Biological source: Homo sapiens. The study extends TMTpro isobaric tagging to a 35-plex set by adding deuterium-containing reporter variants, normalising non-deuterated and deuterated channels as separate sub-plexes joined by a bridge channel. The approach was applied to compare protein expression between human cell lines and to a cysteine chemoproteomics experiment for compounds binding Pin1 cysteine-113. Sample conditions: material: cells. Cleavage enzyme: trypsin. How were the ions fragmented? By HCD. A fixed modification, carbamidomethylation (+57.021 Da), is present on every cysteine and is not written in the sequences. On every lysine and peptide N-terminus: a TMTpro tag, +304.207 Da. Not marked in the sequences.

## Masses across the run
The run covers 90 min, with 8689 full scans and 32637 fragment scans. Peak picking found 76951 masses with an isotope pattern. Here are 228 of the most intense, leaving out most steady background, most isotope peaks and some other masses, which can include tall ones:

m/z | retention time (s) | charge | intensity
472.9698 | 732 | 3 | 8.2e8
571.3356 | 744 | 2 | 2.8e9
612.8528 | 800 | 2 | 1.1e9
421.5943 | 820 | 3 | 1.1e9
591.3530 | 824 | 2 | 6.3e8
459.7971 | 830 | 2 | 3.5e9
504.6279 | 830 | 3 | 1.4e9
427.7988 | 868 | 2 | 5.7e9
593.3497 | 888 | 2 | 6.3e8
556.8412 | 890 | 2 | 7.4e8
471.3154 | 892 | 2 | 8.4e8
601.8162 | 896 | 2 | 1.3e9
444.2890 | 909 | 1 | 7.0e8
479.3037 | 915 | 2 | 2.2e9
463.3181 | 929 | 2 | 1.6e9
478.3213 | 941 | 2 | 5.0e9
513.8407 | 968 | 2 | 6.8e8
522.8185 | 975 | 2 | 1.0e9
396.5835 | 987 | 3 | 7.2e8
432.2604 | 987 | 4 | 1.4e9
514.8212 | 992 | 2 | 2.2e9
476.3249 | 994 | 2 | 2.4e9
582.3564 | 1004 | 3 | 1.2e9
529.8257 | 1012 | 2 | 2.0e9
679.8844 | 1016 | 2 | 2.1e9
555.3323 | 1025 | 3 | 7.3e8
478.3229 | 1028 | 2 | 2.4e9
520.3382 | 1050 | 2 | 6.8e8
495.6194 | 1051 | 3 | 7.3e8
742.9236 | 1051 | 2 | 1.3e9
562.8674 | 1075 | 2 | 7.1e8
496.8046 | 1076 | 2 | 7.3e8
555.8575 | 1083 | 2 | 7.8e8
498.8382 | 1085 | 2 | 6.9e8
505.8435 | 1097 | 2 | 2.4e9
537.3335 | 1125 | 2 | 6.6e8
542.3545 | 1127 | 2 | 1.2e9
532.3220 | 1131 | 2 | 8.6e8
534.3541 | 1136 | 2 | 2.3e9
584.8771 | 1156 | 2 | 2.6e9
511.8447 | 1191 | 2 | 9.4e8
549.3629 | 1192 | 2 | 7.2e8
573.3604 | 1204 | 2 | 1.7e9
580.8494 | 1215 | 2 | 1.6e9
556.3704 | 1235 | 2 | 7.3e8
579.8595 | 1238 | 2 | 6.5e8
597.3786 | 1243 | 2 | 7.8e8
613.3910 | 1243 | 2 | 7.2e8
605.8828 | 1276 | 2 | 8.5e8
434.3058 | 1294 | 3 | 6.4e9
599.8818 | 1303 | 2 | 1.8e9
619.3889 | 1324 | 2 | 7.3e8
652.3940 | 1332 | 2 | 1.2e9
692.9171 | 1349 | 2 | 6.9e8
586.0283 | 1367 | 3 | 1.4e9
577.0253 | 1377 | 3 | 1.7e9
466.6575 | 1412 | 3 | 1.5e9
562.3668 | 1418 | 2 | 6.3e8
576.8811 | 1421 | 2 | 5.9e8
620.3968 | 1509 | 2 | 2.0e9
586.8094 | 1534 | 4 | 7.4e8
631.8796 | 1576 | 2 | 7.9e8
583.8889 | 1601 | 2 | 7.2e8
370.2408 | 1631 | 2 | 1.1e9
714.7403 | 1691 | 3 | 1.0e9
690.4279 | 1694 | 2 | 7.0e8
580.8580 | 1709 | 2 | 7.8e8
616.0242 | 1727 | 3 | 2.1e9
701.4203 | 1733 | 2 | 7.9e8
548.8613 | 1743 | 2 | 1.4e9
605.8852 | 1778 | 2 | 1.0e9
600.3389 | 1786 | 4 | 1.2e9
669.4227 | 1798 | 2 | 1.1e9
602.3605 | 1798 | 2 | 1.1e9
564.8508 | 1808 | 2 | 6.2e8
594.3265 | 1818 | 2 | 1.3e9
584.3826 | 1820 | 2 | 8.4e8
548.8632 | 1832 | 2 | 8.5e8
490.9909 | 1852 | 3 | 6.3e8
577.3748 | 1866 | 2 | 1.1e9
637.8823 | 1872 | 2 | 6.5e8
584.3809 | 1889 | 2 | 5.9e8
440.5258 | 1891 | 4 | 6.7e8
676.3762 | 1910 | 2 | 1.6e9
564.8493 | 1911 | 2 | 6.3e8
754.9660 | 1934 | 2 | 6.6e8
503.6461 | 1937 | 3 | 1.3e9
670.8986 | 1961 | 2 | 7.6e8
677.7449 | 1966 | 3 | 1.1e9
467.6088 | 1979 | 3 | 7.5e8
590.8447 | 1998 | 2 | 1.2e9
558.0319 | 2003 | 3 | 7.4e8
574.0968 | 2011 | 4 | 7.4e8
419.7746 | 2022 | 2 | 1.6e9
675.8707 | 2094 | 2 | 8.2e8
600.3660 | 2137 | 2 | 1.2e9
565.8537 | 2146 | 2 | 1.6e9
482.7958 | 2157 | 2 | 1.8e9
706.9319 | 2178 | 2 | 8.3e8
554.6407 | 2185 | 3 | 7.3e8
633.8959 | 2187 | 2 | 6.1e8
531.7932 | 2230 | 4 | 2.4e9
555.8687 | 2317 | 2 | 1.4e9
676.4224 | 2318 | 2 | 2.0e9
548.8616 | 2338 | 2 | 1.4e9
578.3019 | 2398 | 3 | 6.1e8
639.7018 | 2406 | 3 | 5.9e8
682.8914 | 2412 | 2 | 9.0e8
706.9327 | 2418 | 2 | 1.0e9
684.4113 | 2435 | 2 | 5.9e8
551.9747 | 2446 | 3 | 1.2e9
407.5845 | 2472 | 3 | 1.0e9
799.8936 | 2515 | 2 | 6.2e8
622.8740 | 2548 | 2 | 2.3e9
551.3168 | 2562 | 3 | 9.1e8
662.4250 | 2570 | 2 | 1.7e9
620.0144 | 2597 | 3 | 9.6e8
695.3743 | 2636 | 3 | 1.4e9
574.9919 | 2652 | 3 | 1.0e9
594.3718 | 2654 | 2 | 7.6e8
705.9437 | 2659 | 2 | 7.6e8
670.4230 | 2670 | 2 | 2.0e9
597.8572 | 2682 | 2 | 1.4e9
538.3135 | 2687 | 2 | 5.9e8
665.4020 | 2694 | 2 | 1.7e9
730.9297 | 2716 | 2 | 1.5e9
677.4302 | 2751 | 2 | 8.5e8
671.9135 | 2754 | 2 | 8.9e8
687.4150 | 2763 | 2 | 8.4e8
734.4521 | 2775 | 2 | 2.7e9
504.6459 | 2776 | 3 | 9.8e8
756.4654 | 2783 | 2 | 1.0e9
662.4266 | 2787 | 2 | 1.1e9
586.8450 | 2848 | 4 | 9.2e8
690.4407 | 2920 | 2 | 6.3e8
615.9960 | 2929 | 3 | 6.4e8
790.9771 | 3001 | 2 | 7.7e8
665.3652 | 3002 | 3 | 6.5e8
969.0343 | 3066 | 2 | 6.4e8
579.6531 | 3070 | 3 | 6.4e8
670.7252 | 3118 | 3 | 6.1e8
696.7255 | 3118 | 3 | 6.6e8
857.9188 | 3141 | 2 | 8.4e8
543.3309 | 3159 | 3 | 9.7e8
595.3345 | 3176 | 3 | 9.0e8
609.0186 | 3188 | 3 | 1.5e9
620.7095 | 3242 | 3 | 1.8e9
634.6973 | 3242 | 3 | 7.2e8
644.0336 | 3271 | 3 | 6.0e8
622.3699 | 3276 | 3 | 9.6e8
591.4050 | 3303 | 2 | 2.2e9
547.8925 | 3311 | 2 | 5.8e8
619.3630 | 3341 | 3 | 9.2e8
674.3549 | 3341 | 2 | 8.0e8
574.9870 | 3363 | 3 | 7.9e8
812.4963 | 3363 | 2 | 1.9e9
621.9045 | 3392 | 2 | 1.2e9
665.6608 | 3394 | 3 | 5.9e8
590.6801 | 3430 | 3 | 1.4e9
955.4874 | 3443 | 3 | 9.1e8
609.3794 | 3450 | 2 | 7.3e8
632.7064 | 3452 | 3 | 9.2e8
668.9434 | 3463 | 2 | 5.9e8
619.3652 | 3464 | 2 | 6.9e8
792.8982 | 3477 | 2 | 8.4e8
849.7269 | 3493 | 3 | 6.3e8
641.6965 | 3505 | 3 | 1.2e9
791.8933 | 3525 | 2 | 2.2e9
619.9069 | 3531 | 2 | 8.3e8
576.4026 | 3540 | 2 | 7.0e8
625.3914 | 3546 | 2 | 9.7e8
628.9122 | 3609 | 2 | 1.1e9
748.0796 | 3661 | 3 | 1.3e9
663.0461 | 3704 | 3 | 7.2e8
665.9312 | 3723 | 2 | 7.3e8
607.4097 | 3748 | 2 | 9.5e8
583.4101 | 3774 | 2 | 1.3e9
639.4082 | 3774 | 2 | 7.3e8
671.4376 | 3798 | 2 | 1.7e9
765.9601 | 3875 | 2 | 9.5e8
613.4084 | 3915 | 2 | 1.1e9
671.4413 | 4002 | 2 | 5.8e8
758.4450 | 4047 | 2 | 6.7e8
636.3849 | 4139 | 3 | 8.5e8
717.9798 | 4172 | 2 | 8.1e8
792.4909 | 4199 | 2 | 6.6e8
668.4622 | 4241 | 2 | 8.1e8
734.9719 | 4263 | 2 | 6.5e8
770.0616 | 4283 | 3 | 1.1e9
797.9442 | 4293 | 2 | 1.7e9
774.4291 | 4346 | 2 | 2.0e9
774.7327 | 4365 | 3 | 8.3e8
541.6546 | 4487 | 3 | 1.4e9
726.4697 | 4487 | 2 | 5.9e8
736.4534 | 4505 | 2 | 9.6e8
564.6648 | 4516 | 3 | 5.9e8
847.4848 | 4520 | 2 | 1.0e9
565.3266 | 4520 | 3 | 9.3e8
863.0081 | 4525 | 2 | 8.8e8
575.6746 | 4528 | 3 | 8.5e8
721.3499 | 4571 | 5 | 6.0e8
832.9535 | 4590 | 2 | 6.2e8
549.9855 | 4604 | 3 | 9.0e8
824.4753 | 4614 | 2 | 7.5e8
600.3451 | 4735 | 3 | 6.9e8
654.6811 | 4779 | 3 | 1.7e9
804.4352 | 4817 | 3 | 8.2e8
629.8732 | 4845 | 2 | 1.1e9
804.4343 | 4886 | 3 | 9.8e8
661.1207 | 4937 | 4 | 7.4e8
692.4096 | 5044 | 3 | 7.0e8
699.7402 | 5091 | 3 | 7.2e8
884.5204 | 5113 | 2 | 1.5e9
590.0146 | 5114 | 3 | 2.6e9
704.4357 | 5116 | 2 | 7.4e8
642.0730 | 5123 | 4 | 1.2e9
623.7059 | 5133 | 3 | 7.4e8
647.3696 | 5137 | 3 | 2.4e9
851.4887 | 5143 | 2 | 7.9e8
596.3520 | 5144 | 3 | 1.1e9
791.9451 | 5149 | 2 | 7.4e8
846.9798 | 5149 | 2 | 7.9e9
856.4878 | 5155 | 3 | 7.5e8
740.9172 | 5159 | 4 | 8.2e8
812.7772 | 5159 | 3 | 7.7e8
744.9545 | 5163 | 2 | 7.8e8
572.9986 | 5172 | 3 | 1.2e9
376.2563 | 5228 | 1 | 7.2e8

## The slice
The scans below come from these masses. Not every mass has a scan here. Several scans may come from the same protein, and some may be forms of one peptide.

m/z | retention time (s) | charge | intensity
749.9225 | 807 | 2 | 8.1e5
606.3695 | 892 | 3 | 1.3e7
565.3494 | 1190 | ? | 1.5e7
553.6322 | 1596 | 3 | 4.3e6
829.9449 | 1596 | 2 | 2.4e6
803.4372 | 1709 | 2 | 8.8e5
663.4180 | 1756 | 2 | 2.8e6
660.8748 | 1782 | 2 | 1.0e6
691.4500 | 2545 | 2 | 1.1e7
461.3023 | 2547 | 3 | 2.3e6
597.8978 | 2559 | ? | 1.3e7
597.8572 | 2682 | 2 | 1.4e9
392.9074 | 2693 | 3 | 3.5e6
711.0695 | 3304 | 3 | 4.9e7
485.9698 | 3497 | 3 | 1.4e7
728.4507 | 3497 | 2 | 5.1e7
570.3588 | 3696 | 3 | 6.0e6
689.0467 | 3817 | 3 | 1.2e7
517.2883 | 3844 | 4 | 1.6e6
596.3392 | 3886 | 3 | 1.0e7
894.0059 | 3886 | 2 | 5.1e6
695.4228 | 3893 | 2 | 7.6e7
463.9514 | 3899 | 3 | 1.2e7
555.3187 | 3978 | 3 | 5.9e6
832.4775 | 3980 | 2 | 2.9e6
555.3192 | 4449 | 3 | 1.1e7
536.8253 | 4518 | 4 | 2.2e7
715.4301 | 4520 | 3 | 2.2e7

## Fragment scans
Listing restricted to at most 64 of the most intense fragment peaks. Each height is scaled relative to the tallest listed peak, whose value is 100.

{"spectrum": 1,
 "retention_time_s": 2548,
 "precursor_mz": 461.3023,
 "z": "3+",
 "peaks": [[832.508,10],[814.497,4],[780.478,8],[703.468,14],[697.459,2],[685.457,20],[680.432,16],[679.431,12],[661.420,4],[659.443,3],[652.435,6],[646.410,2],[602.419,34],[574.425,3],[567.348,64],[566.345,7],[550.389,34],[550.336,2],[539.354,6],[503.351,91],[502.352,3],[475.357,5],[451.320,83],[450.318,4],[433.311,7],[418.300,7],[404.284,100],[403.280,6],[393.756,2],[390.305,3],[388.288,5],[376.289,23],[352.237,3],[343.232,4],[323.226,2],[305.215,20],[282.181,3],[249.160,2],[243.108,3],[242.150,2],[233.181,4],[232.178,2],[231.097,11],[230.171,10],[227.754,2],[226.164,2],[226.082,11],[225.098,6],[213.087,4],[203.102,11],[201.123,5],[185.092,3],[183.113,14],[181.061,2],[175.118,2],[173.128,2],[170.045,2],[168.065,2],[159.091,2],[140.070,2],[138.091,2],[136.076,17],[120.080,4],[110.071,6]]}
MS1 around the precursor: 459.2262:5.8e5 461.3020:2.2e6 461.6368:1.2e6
Identified fragments: 173.128 internal VT-28, 183.113 internal VT-18, 201.123 internal VT, 203.102 internal TE-28, 213.087 internal TE-18, 226.164 y1^2+, 231.097 internal TE, 305.215 tag ion, 376.289 a1, 404.284 b1, 433.311 y1-18, 451.320 y1, 475.357 a2, 503.351 b2, 550.389 y2, 574.425 a3, 602.419 b3, 661.420 y3-18, 679.431 y3, 685.457 b4-18, 703.468 b4, 780.478 y4, 814.497 b5-18, 832.508 b5
Suggested sequence: VVVTEVK, 99%

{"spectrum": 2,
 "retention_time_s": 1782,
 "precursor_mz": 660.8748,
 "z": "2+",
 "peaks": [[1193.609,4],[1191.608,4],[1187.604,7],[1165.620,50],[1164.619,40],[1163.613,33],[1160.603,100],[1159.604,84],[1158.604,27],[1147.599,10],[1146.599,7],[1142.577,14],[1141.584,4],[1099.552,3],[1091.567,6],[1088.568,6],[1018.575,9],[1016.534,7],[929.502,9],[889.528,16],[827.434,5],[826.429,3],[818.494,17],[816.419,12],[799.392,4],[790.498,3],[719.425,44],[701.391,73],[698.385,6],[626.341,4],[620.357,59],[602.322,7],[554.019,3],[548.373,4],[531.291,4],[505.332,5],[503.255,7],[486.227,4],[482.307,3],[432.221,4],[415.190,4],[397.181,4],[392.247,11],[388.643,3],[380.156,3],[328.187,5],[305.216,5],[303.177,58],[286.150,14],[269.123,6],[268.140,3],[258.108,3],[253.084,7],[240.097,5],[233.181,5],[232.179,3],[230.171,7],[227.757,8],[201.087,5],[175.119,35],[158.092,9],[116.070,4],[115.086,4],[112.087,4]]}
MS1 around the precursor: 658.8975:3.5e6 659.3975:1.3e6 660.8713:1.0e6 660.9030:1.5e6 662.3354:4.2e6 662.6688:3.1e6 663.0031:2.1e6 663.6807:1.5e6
Identified fragments: 112.087 Imm-R-17, 158.092 y1-17, 175.119 y1, 201.087 internal AE, 240.097 internal EQ-18, 258.108 internal EQ, 286.150 y2-17, 303.177 y2, 305.216 tag ion, 328.187 internal LDV, 392.247 b1, 415.190 y3-17, 432.221 y3, 486.227 y4-17, 503.255 y4, 505.332 b2, 602.322 y5, 620.357 b3, 701.391 y6, 719.425 b4, 790.498 a5, 799.392 y7-17, 816.419 y7, 818.494 b5, 889.528 b6, 929.502 y8, 1018.575 b7
Suggested sequence: SLDVVAEQR, 99%

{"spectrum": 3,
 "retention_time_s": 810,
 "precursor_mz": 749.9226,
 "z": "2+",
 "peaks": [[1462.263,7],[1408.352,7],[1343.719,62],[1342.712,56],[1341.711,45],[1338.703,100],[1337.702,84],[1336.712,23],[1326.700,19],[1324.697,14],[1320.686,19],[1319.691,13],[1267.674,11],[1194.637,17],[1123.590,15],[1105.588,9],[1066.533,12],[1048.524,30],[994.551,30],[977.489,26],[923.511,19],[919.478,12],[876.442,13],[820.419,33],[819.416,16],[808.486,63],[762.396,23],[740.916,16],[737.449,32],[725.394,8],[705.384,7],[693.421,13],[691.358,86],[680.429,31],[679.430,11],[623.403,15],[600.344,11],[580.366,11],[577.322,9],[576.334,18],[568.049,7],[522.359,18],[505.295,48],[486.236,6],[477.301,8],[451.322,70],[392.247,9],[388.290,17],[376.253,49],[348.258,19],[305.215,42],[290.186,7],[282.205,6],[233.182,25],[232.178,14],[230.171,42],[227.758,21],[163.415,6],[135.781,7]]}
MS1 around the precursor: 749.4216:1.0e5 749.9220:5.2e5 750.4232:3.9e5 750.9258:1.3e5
Identified fragments: 305.215 tag ion, 348.258 a1, 376.253 b1, 451.322 y1, 477.301 a2, 505.295 b2, 522.359 y2, 576.334 b3, 623.403 y3, 680.429 y4, 691.358 b4, 737.449 y5, 740.916 prec-18^2+, 762.396 b5, 808.486 y6, 819.416 b6, 876.442 b7, 923.511 y7, 977.489 b8, 994.551 y8, 1048.524 b9, 1105.588 y9-18, 1123.590 y9
Suggested sequence: AEADAGGTAK, 99%

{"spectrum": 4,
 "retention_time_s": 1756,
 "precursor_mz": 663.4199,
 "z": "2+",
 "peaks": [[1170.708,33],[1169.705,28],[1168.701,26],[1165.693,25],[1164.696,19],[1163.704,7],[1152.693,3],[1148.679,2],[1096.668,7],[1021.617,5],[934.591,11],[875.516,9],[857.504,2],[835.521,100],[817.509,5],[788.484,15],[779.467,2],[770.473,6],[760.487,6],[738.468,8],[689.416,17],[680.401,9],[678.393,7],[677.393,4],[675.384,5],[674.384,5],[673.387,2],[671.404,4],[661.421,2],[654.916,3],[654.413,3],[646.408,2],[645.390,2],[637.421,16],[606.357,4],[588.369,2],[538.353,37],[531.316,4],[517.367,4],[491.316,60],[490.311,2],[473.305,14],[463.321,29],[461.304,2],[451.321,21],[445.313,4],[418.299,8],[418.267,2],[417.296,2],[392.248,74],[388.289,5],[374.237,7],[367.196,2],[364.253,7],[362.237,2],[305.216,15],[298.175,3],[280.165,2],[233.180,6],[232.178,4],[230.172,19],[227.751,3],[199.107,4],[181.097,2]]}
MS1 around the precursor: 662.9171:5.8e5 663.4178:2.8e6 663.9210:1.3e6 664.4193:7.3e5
Identified fragments: 181.097 internal PT-18, 199.107 internal PT, 280.165 internal VPT-18, 298.175 internal VPT, 305.216 tag ion, 364.253 a1, 392.248 b1, 418.267 y5^2+, 451.321 y1, 463.321 a2, 473.305 b2-18, 491.316 b2, 538.353 y2, 588.369 b3, 637.421 y3, 654.413 prec-18^2+, 654.916 prec-18^2+ isotope, 661.421 a4, 671.404 b4-18, 689.416 b4, 738.468 y4, 760.487 a5, 770.473 b5-18, 788.484 b5, 817.509 y5-18, 835.521 y5, 857.504 b6-18, 875.516 b6, 934.591 y6
Suggested sequence: SVPTVSK, 95%

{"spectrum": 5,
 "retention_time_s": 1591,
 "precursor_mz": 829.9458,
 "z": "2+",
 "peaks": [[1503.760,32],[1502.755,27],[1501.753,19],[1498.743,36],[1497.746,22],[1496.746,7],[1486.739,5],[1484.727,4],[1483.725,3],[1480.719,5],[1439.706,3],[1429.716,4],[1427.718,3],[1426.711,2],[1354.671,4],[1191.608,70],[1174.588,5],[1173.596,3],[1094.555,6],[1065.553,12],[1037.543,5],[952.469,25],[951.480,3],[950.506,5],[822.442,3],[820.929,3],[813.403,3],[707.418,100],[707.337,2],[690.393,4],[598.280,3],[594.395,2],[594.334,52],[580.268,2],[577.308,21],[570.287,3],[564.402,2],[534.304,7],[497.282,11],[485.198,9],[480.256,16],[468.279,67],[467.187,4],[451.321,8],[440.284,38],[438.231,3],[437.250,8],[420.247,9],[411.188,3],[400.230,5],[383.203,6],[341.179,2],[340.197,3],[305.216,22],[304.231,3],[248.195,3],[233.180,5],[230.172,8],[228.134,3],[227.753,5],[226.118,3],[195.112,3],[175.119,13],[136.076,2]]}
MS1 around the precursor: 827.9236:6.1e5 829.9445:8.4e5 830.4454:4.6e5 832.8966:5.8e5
Identified fragments: 136.076 Imm-Y, 175.119 y1, 195.112 internal PP, 226.118 internal PQ, 305.216 tag ion, 383.203 y3-17, 400.230 y3, 440.284 a1, 468.279 b1, 480.256 y4-17, 485.198 internal PGSGAD, 497.282 y4, 577.308 y5-17, 594.334 y5, 690.393 y6-17, 707.418 y6, 820.929 prec-18^2+, 822.442 y7, 950.506 y9, 952.469 b7, 1037.543 y10, 1065.553 b8, 1094.555 y11, 1173.596 y12-18, 1174.588 y12-17, 1191.608 y12
Suggested sequence: YPGSGADLPPPQR, 99%

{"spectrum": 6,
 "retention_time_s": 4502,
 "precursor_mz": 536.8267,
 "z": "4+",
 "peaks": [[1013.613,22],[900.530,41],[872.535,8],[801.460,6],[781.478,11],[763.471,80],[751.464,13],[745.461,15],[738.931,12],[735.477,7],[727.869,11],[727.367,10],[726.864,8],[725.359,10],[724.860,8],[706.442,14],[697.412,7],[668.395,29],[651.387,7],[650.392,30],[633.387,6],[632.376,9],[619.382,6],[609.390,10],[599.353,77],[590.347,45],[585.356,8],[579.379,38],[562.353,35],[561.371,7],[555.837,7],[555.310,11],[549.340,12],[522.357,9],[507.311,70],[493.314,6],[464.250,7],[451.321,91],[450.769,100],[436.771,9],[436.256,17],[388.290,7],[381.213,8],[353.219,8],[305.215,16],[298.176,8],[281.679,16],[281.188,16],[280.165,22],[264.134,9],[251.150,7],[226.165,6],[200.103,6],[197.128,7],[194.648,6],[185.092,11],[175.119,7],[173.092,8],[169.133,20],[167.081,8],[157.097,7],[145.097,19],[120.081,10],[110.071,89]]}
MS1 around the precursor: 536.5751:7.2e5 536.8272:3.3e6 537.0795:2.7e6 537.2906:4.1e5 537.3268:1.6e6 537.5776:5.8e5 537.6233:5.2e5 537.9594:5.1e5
Identified fragments: 110.071 Imm-H, 145.097 internal TA-28, 157.097 internal PS-28, 167.081 internal PS-18, 169.133 internal PV-28, 173.092 internal TA, 185.092 internal PS, 197.128 internal PV, 200.103 internal AQ, 226.165 y1^2+, 251.150 internal IH, 280.165 internal LPS-18, 281.679 y2-17^2+, 298.176 internal LPS, 305.215 tag ion, 381.213 internal PSPV, 436.256 b1, 450.769 b5^2+, 451.321 y1, 507.311 b6^2+, 549.340 b2, 555.837 b7^2+, 561.371 y2-18, 562.353 y2-17, 579.379 y2, 590.347 b8-18^2+, 599.353 b8^2+, 632.376 b3-18, 633.387 y3-17, 650.392 b3, 697.412 b10^2+, 735.477 a4, 738.931 b11-18^2+, 745.461 b4-18, 751.464 y4, 763.471 b4, 872.535 a5, 900.530 b5, 1013.613 b6
Suggested sequence: MITIHLPSPVTAQK, 99%

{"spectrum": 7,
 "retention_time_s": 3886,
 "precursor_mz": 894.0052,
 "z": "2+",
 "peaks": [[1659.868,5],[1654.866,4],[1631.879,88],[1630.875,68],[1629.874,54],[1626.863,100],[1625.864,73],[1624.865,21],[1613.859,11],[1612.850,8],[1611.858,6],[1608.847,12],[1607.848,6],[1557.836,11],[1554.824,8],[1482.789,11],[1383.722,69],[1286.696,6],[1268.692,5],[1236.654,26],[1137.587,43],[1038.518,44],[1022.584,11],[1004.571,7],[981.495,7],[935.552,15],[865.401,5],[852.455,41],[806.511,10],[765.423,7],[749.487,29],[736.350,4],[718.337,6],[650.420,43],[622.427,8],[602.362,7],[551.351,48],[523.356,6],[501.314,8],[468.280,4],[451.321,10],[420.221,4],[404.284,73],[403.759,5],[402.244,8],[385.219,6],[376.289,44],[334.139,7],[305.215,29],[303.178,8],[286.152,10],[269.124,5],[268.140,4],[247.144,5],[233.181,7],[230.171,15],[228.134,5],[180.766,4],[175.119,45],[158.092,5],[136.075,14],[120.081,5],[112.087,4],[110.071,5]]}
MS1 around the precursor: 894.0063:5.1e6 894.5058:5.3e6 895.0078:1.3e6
Identified fragments: 112.087 Imm-R-17, 120.081 Imm-F, 136.075 Imm-Y, 158.092 y1-17, 175.119 y1, 228.134 internal VQ, 247.144 internal FV, 286.152 y2-17, 303.178 y2, 305.215 tag ion, 376.289 a1, 385.219 y3-17, 402.244 y3, 404.284 b1, 501.314 y4, 523.356 a2, 551.351 b2, 602.362 y5, 622.427 a3, 650.420 b3, 749.487 b4, 765.423 y6, 806.511 b5, 852.455 y7, 935.552 b6, 981.495 y8, 1004.571 b7-18, 1022.584 b7, 1038.518 y9, 1137.587 y10, 1236.654 y11, 1268.692 b9-18, 1286.696 b9, 1383.722 y12
Suggested sequence: VFVVGESYTVVQR, 99%

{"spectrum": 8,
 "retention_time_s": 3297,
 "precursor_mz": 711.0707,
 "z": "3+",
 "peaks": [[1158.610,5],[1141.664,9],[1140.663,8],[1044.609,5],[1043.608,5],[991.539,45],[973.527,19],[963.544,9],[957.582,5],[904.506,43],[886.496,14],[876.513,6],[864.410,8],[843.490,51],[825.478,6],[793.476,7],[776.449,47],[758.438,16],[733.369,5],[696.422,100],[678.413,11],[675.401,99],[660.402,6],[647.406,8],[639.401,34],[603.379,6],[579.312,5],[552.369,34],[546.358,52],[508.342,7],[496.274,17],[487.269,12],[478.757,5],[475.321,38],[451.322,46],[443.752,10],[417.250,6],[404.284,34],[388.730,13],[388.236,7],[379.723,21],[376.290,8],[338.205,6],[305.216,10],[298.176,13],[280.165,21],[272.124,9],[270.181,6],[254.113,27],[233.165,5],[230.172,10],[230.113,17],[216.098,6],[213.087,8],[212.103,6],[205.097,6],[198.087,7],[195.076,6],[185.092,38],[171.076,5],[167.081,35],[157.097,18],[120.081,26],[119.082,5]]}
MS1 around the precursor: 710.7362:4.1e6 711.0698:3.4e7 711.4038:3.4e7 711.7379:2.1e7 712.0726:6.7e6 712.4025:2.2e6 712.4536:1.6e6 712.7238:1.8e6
Identified fragments: 120.081 Imm-F, 157.097 internal SP-28, 167.081 internal SP-18, 185.092 internal SP, 198.087 internal QS-18, 205.097 internal FG, 212.103 internal TQ-18, 216.098 internal QS, 230.113 internal TQ, 254.113 internal AAE-18, 272.124 internal AAE, 280.165 internal PSL-18, 298.176 internal PSL, 305.216 tag ion, 376.290 a1, 404.284 b1, 451.322 y1, 475.321 b2, 546.358 b3, 552.369 y2, 639.401 y3, 647.406 a4, 675.401 b4, 678.413 y4-18, 696.422 y4, 758.438 b5-18, 776.449 b5, 825.478 y5-18, 843.490 y5, 876.513 a6, 886.496 b6-18, 904.506 b6, 963.544 a7, 973.527 b7-18, 991.539 b7, 1043.608 y7, 1044.609 y7 isotope, 1140.663 y8, 1141.664 y8 isotope
Suggested sequence: VAAETQSPSLFGSTK, 99%

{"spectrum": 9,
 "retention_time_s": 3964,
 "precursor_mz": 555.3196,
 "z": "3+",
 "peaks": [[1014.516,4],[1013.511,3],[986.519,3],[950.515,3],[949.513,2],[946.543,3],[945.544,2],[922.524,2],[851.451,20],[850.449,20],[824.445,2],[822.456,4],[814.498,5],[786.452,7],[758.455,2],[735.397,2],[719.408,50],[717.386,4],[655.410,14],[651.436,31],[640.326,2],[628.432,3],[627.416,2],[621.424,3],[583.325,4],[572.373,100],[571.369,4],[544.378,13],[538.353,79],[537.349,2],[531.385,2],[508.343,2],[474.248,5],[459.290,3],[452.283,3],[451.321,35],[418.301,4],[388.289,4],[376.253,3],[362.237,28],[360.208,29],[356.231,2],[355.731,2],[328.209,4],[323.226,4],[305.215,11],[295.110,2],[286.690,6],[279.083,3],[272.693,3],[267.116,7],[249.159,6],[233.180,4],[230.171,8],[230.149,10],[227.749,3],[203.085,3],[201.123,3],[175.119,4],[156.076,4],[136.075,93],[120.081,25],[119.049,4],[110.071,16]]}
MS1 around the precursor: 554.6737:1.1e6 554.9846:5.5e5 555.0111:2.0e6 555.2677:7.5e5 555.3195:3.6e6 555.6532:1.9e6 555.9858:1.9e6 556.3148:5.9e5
Identified fragments: 136.075 Imm-Y, 201.123 internal IS, 267.116 internal MY-28, 279.083 internal M[+15.9949]M, 295.110 internal MY, 305.215 tag ion, 362.237 b1, 451.321 y1, 459.290 b2, 538.353 y2, 544.378 a3, 572.373 b3, 651.436 y3, 655.410 b4-64, 719.408 b4, 786.452 b5-64, 814.498 y4, 822.456 a5, 850.449 b5, 851.451 b5 isotope, 945.544 y5, 949.513 b6-64, 1013.511 b6
Suggested sequence: GPLM[+15.9949]MYISK, 99%

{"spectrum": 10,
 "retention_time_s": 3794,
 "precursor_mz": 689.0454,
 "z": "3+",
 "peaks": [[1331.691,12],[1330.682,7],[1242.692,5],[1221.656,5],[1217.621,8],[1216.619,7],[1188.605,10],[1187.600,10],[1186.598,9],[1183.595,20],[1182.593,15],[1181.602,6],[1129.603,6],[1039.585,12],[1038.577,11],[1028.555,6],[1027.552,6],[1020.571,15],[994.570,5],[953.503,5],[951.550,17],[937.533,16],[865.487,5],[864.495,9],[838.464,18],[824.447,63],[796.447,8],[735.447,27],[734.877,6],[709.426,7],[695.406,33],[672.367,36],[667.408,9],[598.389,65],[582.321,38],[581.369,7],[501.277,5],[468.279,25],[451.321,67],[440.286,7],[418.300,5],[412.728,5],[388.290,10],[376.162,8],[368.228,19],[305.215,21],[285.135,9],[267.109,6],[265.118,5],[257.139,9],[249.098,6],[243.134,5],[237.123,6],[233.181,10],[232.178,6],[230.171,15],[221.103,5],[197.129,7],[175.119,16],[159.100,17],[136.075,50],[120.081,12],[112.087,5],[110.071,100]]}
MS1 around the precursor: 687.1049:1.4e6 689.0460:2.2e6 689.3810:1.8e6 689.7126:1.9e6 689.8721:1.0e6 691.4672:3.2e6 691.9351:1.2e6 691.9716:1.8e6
Identified fragments: 110.071 Imm-H, 120.081 Imm-F, 136.075 Imm-Y, 237.123 internal TY-28, 243.134 internal LE, 249.098 internal EH-18, 257.139 internal HF-28, 265.118 internal TY, 267.109 internal EH, 285.135 internal HF, 305.215 tag ion, 368.228 y3^2+, 440.286 a1, 451.321 y1, 468.279 b1, 582.321 b2, 598.389 y2, 667.408 a3, 695.406 b3, 735.447 y3, 796.447 a4, 824.447 b4, 864.495 y4, 937.533 b5, 1020.571 b6-18, 1027.552 y5, 1028.555 y5 isotope, 1038.577 b6, 1039.585 b6 isotope, 1330.682 b8
Suggested sequence: YNLELTYEHFK, 99%

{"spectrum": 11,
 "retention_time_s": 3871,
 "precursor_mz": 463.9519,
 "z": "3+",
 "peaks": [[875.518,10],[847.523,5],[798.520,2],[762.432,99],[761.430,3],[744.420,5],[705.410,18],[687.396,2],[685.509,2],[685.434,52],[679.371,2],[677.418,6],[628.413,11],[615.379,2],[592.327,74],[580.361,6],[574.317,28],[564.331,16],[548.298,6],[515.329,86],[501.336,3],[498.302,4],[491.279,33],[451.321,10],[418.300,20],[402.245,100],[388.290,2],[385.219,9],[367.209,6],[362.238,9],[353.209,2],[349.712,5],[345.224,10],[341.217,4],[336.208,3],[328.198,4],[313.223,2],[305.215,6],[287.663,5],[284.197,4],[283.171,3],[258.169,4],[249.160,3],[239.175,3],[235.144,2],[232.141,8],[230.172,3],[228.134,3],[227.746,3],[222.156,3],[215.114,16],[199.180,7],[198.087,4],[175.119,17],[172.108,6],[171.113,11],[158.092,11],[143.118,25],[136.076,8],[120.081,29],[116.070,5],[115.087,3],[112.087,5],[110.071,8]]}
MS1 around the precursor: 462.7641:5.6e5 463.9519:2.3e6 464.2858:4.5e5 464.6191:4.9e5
Identified fragments: 112.087 Imm-R-17, 143.118 internal LG-28, 158.092 y1-17, 171.113 internal LG, 175.119 y1, 215.114 y2-17, 228.134 internal GLG, 232.141 y2, 258.169 y5^2+, 284.197 internal LGI, 305.215 tag ion, 328.198 y3-17, 341.217 internal GIIG, 345.224 y3, 362.238 b1, 385.219 y4-17, 402.245 y4, 491.279 b2, 498.302 y5-17, 515.329 y5, 564.331 a3, 574.317 b3-18, 592.327 b3, 628.413 y6, 677.418 a4, 685.434 y7, 687.396 b4-18, 705.410 b4, 744.420 b5-18, 762.432 b5, 798.520 y8, 847.523 a6, 875.518 b6
Suggested sequence: GETLGIIGLGR, 99%

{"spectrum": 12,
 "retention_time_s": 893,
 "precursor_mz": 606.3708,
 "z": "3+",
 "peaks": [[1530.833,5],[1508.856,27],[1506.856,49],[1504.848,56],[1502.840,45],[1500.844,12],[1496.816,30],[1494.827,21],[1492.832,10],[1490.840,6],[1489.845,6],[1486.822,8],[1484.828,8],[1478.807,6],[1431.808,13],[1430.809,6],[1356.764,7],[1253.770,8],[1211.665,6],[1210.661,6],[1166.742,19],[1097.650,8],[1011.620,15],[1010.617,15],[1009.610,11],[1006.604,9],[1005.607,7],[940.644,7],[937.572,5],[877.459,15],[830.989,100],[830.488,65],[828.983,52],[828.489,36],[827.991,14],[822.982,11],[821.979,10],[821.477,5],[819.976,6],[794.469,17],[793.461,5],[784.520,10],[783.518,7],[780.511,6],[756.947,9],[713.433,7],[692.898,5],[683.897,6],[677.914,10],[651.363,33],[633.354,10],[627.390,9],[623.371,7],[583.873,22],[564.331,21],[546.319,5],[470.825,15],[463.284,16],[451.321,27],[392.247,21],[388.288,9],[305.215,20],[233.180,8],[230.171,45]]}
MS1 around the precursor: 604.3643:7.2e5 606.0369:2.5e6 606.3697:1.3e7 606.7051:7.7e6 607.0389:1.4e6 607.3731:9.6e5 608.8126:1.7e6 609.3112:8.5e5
Identified fragments: 305.215 tag ion, 392.247 b1, 451.321 y1, 463.284 b2, 470.825 y3^2+, 546.319 b3-18, 564.331 b3, 583.873 y5^2+, 623.371 a4, 627.390 y6^2+, 633.354 b4-18, 651.363 b4, 677.914 y7^2+, 683.897 b8^2+, 713.433 y8^2+, 877.459 b6, 940.644 y3, 1166.742 y5, 1253.770 y6
Suggested sequence: SATSPEGKK, 99%

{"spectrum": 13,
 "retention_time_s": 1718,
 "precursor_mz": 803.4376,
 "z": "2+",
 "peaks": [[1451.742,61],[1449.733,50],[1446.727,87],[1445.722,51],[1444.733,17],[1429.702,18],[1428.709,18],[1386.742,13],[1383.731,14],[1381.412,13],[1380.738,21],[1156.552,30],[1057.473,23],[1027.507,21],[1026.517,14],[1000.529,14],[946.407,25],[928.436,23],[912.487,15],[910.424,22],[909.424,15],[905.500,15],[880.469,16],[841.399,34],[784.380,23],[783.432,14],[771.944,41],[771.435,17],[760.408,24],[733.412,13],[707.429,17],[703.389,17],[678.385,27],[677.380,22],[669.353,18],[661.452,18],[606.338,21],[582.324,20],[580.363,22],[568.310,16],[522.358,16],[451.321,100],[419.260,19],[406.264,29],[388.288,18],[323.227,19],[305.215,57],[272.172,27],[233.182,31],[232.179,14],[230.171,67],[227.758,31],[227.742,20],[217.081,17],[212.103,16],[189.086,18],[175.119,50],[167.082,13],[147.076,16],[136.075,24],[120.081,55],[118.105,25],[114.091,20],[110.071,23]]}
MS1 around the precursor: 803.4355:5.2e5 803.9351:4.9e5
Identified fragments: 120.081 Imm-F, 305.215 tag ion, 406.264 b1, 451.321 y1, 580.363 y2, 606.338 b3, 677.380 b4, 1000.529 y6, 1026.517 b7
Suggested sequence: TAEAFSDEK, 95%

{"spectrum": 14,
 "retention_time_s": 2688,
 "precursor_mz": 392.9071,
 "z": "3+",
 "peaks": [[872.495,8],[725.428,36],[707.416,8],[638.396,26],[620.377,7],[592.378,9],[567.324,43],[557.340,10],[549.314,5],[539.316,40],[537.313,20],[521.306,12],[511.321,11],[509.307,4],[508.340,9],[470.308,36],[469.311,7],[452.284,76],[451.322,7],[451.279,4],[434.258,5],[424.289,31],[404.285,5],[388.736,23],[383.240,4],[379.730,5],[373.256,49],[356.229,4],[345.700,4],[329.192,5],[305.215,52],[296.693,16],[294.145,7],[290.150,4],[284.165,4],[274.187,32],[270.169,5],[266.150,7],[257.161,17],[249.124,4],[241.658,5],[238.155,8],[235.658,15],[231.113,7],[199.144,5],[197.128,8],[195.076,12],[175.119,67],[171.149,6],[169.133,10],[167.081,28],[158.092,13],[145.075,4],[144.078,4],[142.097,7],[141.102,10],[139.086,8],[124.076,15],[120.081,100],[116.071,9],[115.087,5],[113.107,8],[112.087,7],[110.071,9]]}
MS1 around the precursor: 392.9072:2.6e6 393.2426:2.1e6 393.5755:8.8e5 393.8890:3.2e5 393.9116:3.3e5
Identified fragments: 112.087 Imm-R-17, 120.081 Imm-F, 139.086 internal S[-18.0106]P-28, 158.092 y1-17, 167.081 internal S[-18.0106]P, 169.133 internal PV-28, 171.149 internal VV-28, 175.119 y1, 197.128 internal PV, 199.144 internal VV, 235.658 y4^2+, 257.161 y2-17, 266.150 internal VS[-18.0106]P, 270.169 y5^2+, 274.187 y2, 305.215 tag ion, 356.229 y3-17, 373.256 y3, 424.289 a1, 452.284 b1, 470.308 y4, 511.321 a2, 521.306 b2-18, 539.316 b2, 620.377 b3-18, 638.396 y6, 725.428 y7
Suggested sequence: FSVS[-18.0106]PVVR, 50%; or FS[-18.0106]VSPVVR, 5%; or another sequence or form, 45%
Localization is not certain.

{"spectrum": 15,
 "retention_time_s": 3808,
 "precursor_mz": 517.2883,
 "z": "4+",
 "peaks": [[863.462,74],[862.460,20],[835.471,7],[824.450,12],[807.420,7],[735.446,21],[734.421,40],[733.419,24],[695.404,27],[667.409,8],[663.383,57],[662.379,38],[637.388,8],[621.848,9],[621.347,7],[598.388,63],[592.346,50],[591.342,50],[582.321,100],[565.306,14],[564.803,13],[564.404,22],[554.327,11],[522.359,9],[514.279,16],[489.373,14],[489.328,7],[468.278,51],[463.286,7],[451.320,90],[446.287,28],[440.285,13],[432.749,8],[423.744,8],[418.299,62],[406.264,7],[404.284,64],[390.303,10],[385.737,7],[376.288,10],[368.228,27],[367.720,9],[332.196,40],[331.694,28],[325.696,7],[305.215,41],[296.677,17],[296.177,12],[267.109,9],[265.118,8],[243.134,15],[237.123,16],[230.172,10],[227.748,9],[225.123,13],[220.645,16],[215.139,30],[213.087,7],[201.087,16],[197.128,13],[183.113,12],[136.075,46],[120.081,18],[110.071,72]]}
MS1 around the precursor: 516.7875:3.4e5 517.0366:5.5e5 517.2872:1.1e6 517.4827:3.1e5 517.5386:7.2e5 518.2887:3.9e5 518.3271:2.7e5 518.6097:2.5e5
Identified fragments: 110.071 Imm-H, 120.081 Imm-F, 136.075 Imm-Y, 305.215 tag ion, 368.228 y3^2+, 423.744 y4-18^2+, 432.749 y4^2+, 440.285 a1, 451.320 y1, 468.278 b1, 514.279 y5^2+, 554.327 a2, 564.803 y6^2+, 565.306 y6^2+ isotope, 582.321 b2, 598.388 y2, 621.347 y7^2+, 621.848 y7^2+ isotope, 667.409 a3, 695.404 b3, 735.446 y3, 807.420 b4-17, 824.450 b4
Suggested sequence: YNLELTYEHFK via the M+1 peak, 99%

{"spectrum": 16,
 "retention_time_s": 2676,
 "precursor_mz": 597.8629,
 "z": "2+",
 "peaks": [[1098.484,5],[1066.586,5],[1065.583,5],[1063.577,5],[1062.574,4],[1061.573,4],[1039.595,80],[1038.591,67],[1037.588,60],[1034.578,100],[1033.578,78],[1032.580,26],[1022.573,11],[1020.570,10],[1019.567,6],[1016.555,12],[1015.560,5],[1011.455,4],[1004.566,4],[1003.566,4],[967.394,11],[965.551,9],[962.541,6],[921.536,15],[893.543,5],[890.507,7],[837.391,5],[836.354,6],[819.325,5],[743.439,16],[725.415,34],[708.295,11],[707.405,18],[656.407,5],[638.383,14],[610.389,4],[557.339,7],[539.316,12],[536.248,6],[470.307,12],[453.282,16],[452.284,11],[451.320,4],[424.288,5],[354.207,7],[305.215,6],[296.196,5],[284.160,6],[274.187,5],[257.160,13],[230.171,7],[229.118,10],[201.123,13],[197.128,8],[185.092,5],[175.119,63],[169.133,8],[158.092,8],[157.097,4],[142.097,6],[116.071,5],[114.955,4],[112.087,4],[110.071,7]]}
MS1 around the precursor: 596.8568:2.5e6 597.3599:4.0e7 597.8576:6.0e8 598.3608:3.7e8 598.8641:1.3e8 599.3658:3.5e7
Identified fragments: 112.087 Imm-R-17, 158.092 y1-17, 175.119 y1, 257.160 y2-17, 274.187 y2, 284.160 internal VSP, 296.196 internal PVV, 305.215 tag ion, 424.288 a1, 452.284 b1, 453.282 y4-17, 470.307 y4, 539.316 b2, 557.339 y5, 610.389 a3, 638.383 b3, 656.407 y6, 707.405 b4-18, 725.415 b4, 743.439 y7, 893.543 a6, 921.536 b6
Suggested sequence: FSVSPVVR, 99%

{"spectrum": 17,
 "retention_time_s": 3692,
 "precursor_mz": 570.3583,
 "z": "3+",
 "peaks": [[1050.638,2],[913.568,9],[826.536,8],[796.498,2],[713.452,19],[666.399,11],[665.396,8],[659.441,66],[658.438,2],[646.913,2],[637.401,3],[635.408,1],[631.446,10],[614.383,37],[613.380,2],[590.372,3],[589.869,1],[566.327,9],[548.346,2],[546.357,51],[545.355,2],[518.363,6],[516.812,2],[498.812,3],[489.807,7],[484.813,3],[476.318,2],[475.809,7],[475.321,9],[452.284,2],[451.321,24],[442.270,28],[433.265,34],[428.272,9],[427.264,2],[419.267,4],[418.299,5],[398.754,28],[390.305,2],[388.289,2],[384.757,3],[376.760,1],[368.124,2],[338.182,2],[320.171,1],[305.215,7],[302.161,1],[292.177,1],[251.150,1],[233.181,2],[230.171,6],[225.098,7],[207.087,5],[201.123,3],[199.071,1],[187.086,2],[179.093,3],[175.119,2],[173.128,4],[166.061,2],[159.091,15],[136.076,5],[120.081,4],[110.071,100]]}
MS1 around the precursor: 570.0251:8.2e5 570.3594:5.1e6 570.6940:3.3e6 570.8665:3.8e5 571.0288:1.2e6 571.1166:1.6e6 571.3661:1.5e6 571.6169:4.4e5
Identified fragments: 110.071 Imm-H, 136.076 Imm-Y, 173.128 internal SL-28, 201.123 internal SL, 207.087 internal HS-18, 225.098 internal HS, 251.150 internal IH, 305.215 tag ion, 320.171 internal IHS-18, 338.182 internal IHS, 390.305 a1, 398.754 b5^2+, 418.299 b1, 433.265 b6-18^2+, 442.270 b6^2+, 451.321 y1, 475.321 b2, 489.807 b7-18^2+, 498.812 b7^2+, 516.812 y6-18^2+, 518.363 a3, 546.357 b3, 548.346 b8^2+, 614.383 y2, 631.446 a4, 659.441 b4, 713.452 y3, 796.498 b5, 826.536 y4, 913.568 y5
Suggested sequence: LGAIHSLVYK, 99%

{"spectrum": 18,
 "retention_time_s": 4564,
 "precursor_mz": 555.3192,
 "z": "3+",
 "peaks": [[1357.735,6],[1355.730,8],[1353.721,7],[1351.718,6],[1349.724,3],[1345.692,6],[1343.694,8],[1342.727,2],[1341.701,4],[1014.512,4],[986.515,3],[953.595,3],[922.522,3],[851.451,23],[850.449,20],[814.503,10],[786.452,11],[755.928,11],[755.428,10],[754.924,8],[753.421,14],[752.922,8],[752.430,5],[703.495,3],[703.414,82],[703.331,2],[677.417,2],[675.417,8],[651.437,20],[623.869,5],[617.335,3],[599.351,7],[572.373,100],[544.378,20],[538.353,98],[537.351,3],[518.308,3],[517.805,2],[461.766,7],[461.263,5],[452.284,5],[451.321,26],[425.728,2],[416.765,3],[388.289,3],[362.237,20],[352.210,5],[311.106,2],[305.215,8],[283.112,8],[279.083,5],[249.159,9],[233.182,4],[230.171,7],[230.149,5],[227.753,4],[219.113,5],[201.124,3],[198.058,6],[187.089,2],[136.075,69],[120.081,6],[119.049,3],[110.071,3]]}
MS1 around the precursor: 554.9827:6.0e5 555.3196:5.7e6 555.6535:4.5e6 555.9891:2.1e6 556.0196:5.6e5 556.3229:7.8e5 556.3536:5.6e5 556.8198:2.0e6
The same precursor as scan 9, but 10 min later. A modification may sit on another residue here, which would move the fragments between the two sites. The peaks in common include scan 9's b1, b3, b5, y1, y2, y3 and y4.
Identified fragments: 136.075 Imm-Y, 201.124 internal IS, 279.083 internal MM[+15.9949], 283.112 internal M[+15.9949]Y-28, 305.215 tag ion, 311.106 internal M[+15.9949]Y, 362.237 b1, 451.321 y1, 538.353 y2, 544.378 a3, 572.373 b3, 651.437 y3, 675.417 a4, 703.414 b4, 786.452 b5-64, 814.503 y4, 850.449 b5
Suggested sequence: GPLMM[+15.9949]YISK, 99%

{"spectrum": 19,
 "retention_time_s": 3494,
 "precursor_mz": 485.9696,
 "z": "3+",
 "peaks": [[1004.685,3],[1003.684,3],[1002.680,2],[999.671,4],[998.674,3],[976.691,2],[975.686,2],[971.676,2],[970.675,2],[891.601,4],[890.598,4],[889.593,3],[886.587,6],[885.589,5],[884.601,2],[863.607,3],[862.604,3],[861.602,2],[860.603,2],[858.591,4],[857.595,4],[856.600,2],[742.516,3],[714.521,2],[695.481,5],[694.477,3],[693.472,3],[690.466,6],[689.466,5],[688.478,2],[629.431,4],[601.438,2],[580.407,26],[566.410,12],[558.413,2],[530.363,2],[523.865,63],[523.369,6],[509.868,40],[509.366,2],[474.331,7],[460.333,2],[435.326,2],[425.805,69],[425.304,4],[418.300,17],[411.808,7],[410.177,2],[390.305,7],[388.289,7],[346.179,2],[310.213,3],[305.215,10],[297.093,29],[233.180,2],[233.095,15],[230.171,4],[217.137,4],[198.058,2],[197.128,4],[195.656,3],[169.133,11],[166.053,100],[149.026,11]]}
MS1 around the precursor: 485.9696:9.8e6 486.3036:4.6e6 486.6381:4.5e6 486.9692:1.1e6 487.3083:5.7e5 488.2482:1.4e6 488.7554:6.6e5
Identified fragments: 166.053 y1, 169.133 internal PV-28, 197.128 internal PV, 233.095 y2-64, 297.093 y2, 305.215 tag ion, 310.213 internal PVL, 346.179 y3-64, 390.305 a1, 410.177 y3, 418.300 b1, 425.805 b2^2+, 474.331 b3^2+, 523.865 b4^2+, 530.363 internal KP, 580.407 b5^2+, 629.431 internal KPV, 742.516 internal KPVL
Suggested sequence: IKPVLMM[+15.9949], 98%

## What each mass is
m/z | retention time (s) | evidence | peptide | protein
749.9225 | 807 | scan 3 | AEADAGGTAK | ITPK1
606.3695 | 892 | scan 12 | SATSPEGKK | EEF2
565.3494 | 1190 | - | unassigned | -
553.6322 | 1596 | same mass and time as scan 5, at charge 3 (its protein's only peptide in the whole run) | YPGSGADLPPPQR | ABRAXAS2 (rests on one peptide)
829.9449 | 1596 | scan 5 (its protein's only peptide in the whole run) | YPGSGADLPPPQR | ABRAXAS2 (rests on one peptide)
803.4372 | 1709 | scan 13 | TAEAFSDEK | TRMT5
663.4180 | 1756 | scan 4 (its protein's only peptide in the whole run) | SVPTVSK | RBL2 (rests on one peptide)
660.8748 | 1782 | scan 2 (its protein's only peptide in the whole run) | SLDVVAEQR | TMEM185B (rests on one peptide)
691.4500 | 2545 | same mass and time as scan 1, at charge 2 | VVVTEVK | NUP50
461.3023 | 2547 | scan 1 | VVVTEVK | NUP50
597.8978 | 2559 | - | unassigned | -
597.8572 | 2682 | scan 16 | FSVSPVVR | EEF2
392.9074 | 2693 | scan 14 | FSVS[-18.0106]PVVR (only a guess) | EEF2, if the peptide is right
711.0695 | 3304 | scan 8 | VAAETQSPSLFGSTK | NUP50
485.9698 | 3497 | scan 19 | IKPVLMM[+15.9949] | EEF2
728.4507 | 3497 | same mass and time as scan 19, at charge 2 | IKPVLMM[+15.9949] | EEF2
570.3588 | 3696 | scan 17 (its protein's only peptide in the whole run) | LGAIHSLVYK | OPHN1 (rests on one peptide)
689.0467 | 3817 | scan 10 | YNLELTYEHFK | TRMT5
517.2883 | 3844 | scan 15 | YNLELTYEHFK via the M+1 peak | TRMT5
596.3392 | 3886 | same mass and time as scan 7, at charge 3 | VFVVGESYTVVQR | ITPK1
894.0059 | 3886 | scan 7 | VFVVGESYTVVQR | ITPK1
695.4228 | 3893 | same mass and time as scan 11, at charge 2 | GETLGIIGLGR | CTBP1
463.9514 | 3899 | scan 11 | GETLGIIGLGR | CTBP1
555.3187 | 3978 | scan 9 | GPLM[+15.9949]MYISK | EEF2
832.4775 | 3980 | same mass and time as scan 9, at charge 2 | GPLM[+15.9949]MYISK | EEF2
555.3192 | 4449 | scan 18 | GPLMM[+15.9949]YISK | EEF2
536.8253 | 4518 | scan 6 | MITIHLPSPVTAQK | EEF2
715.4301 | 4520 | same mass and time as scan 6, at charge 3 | MITIHLPSPVTAQK | EEF2

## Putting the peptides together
- Scans 1 and 8: 2 peptides of Nuclear pore complex protein Nup50 (NUP50, Q9UKX7). These scans cover residues 215-229 and 347-353 of its 468 residues.
- Scans 3 and 7: 2 peptides of Inositol-tetrakisphosphate 1-kinase (ITPK1, Q13572). These scans cover residues 200-212 and 374-383 of its 414 residues.
- Scans 6, 9, 12, 16, 18 and 19: 5 peptides of Elongation factor 2 (EEF2, P13639). These scans cover residues 151-157, 276-284, 353-366, 392-400 and 499-506 of its 858 residues. Scan 14 may belong here too.
- Scans 10, 13 and 15: 2 peptides of tRNA (guanine(37)-N(1))-methyltransferase (TRMT5, Q32P41). These scans cover residues 171-181 and 494-502 of its 509 residues.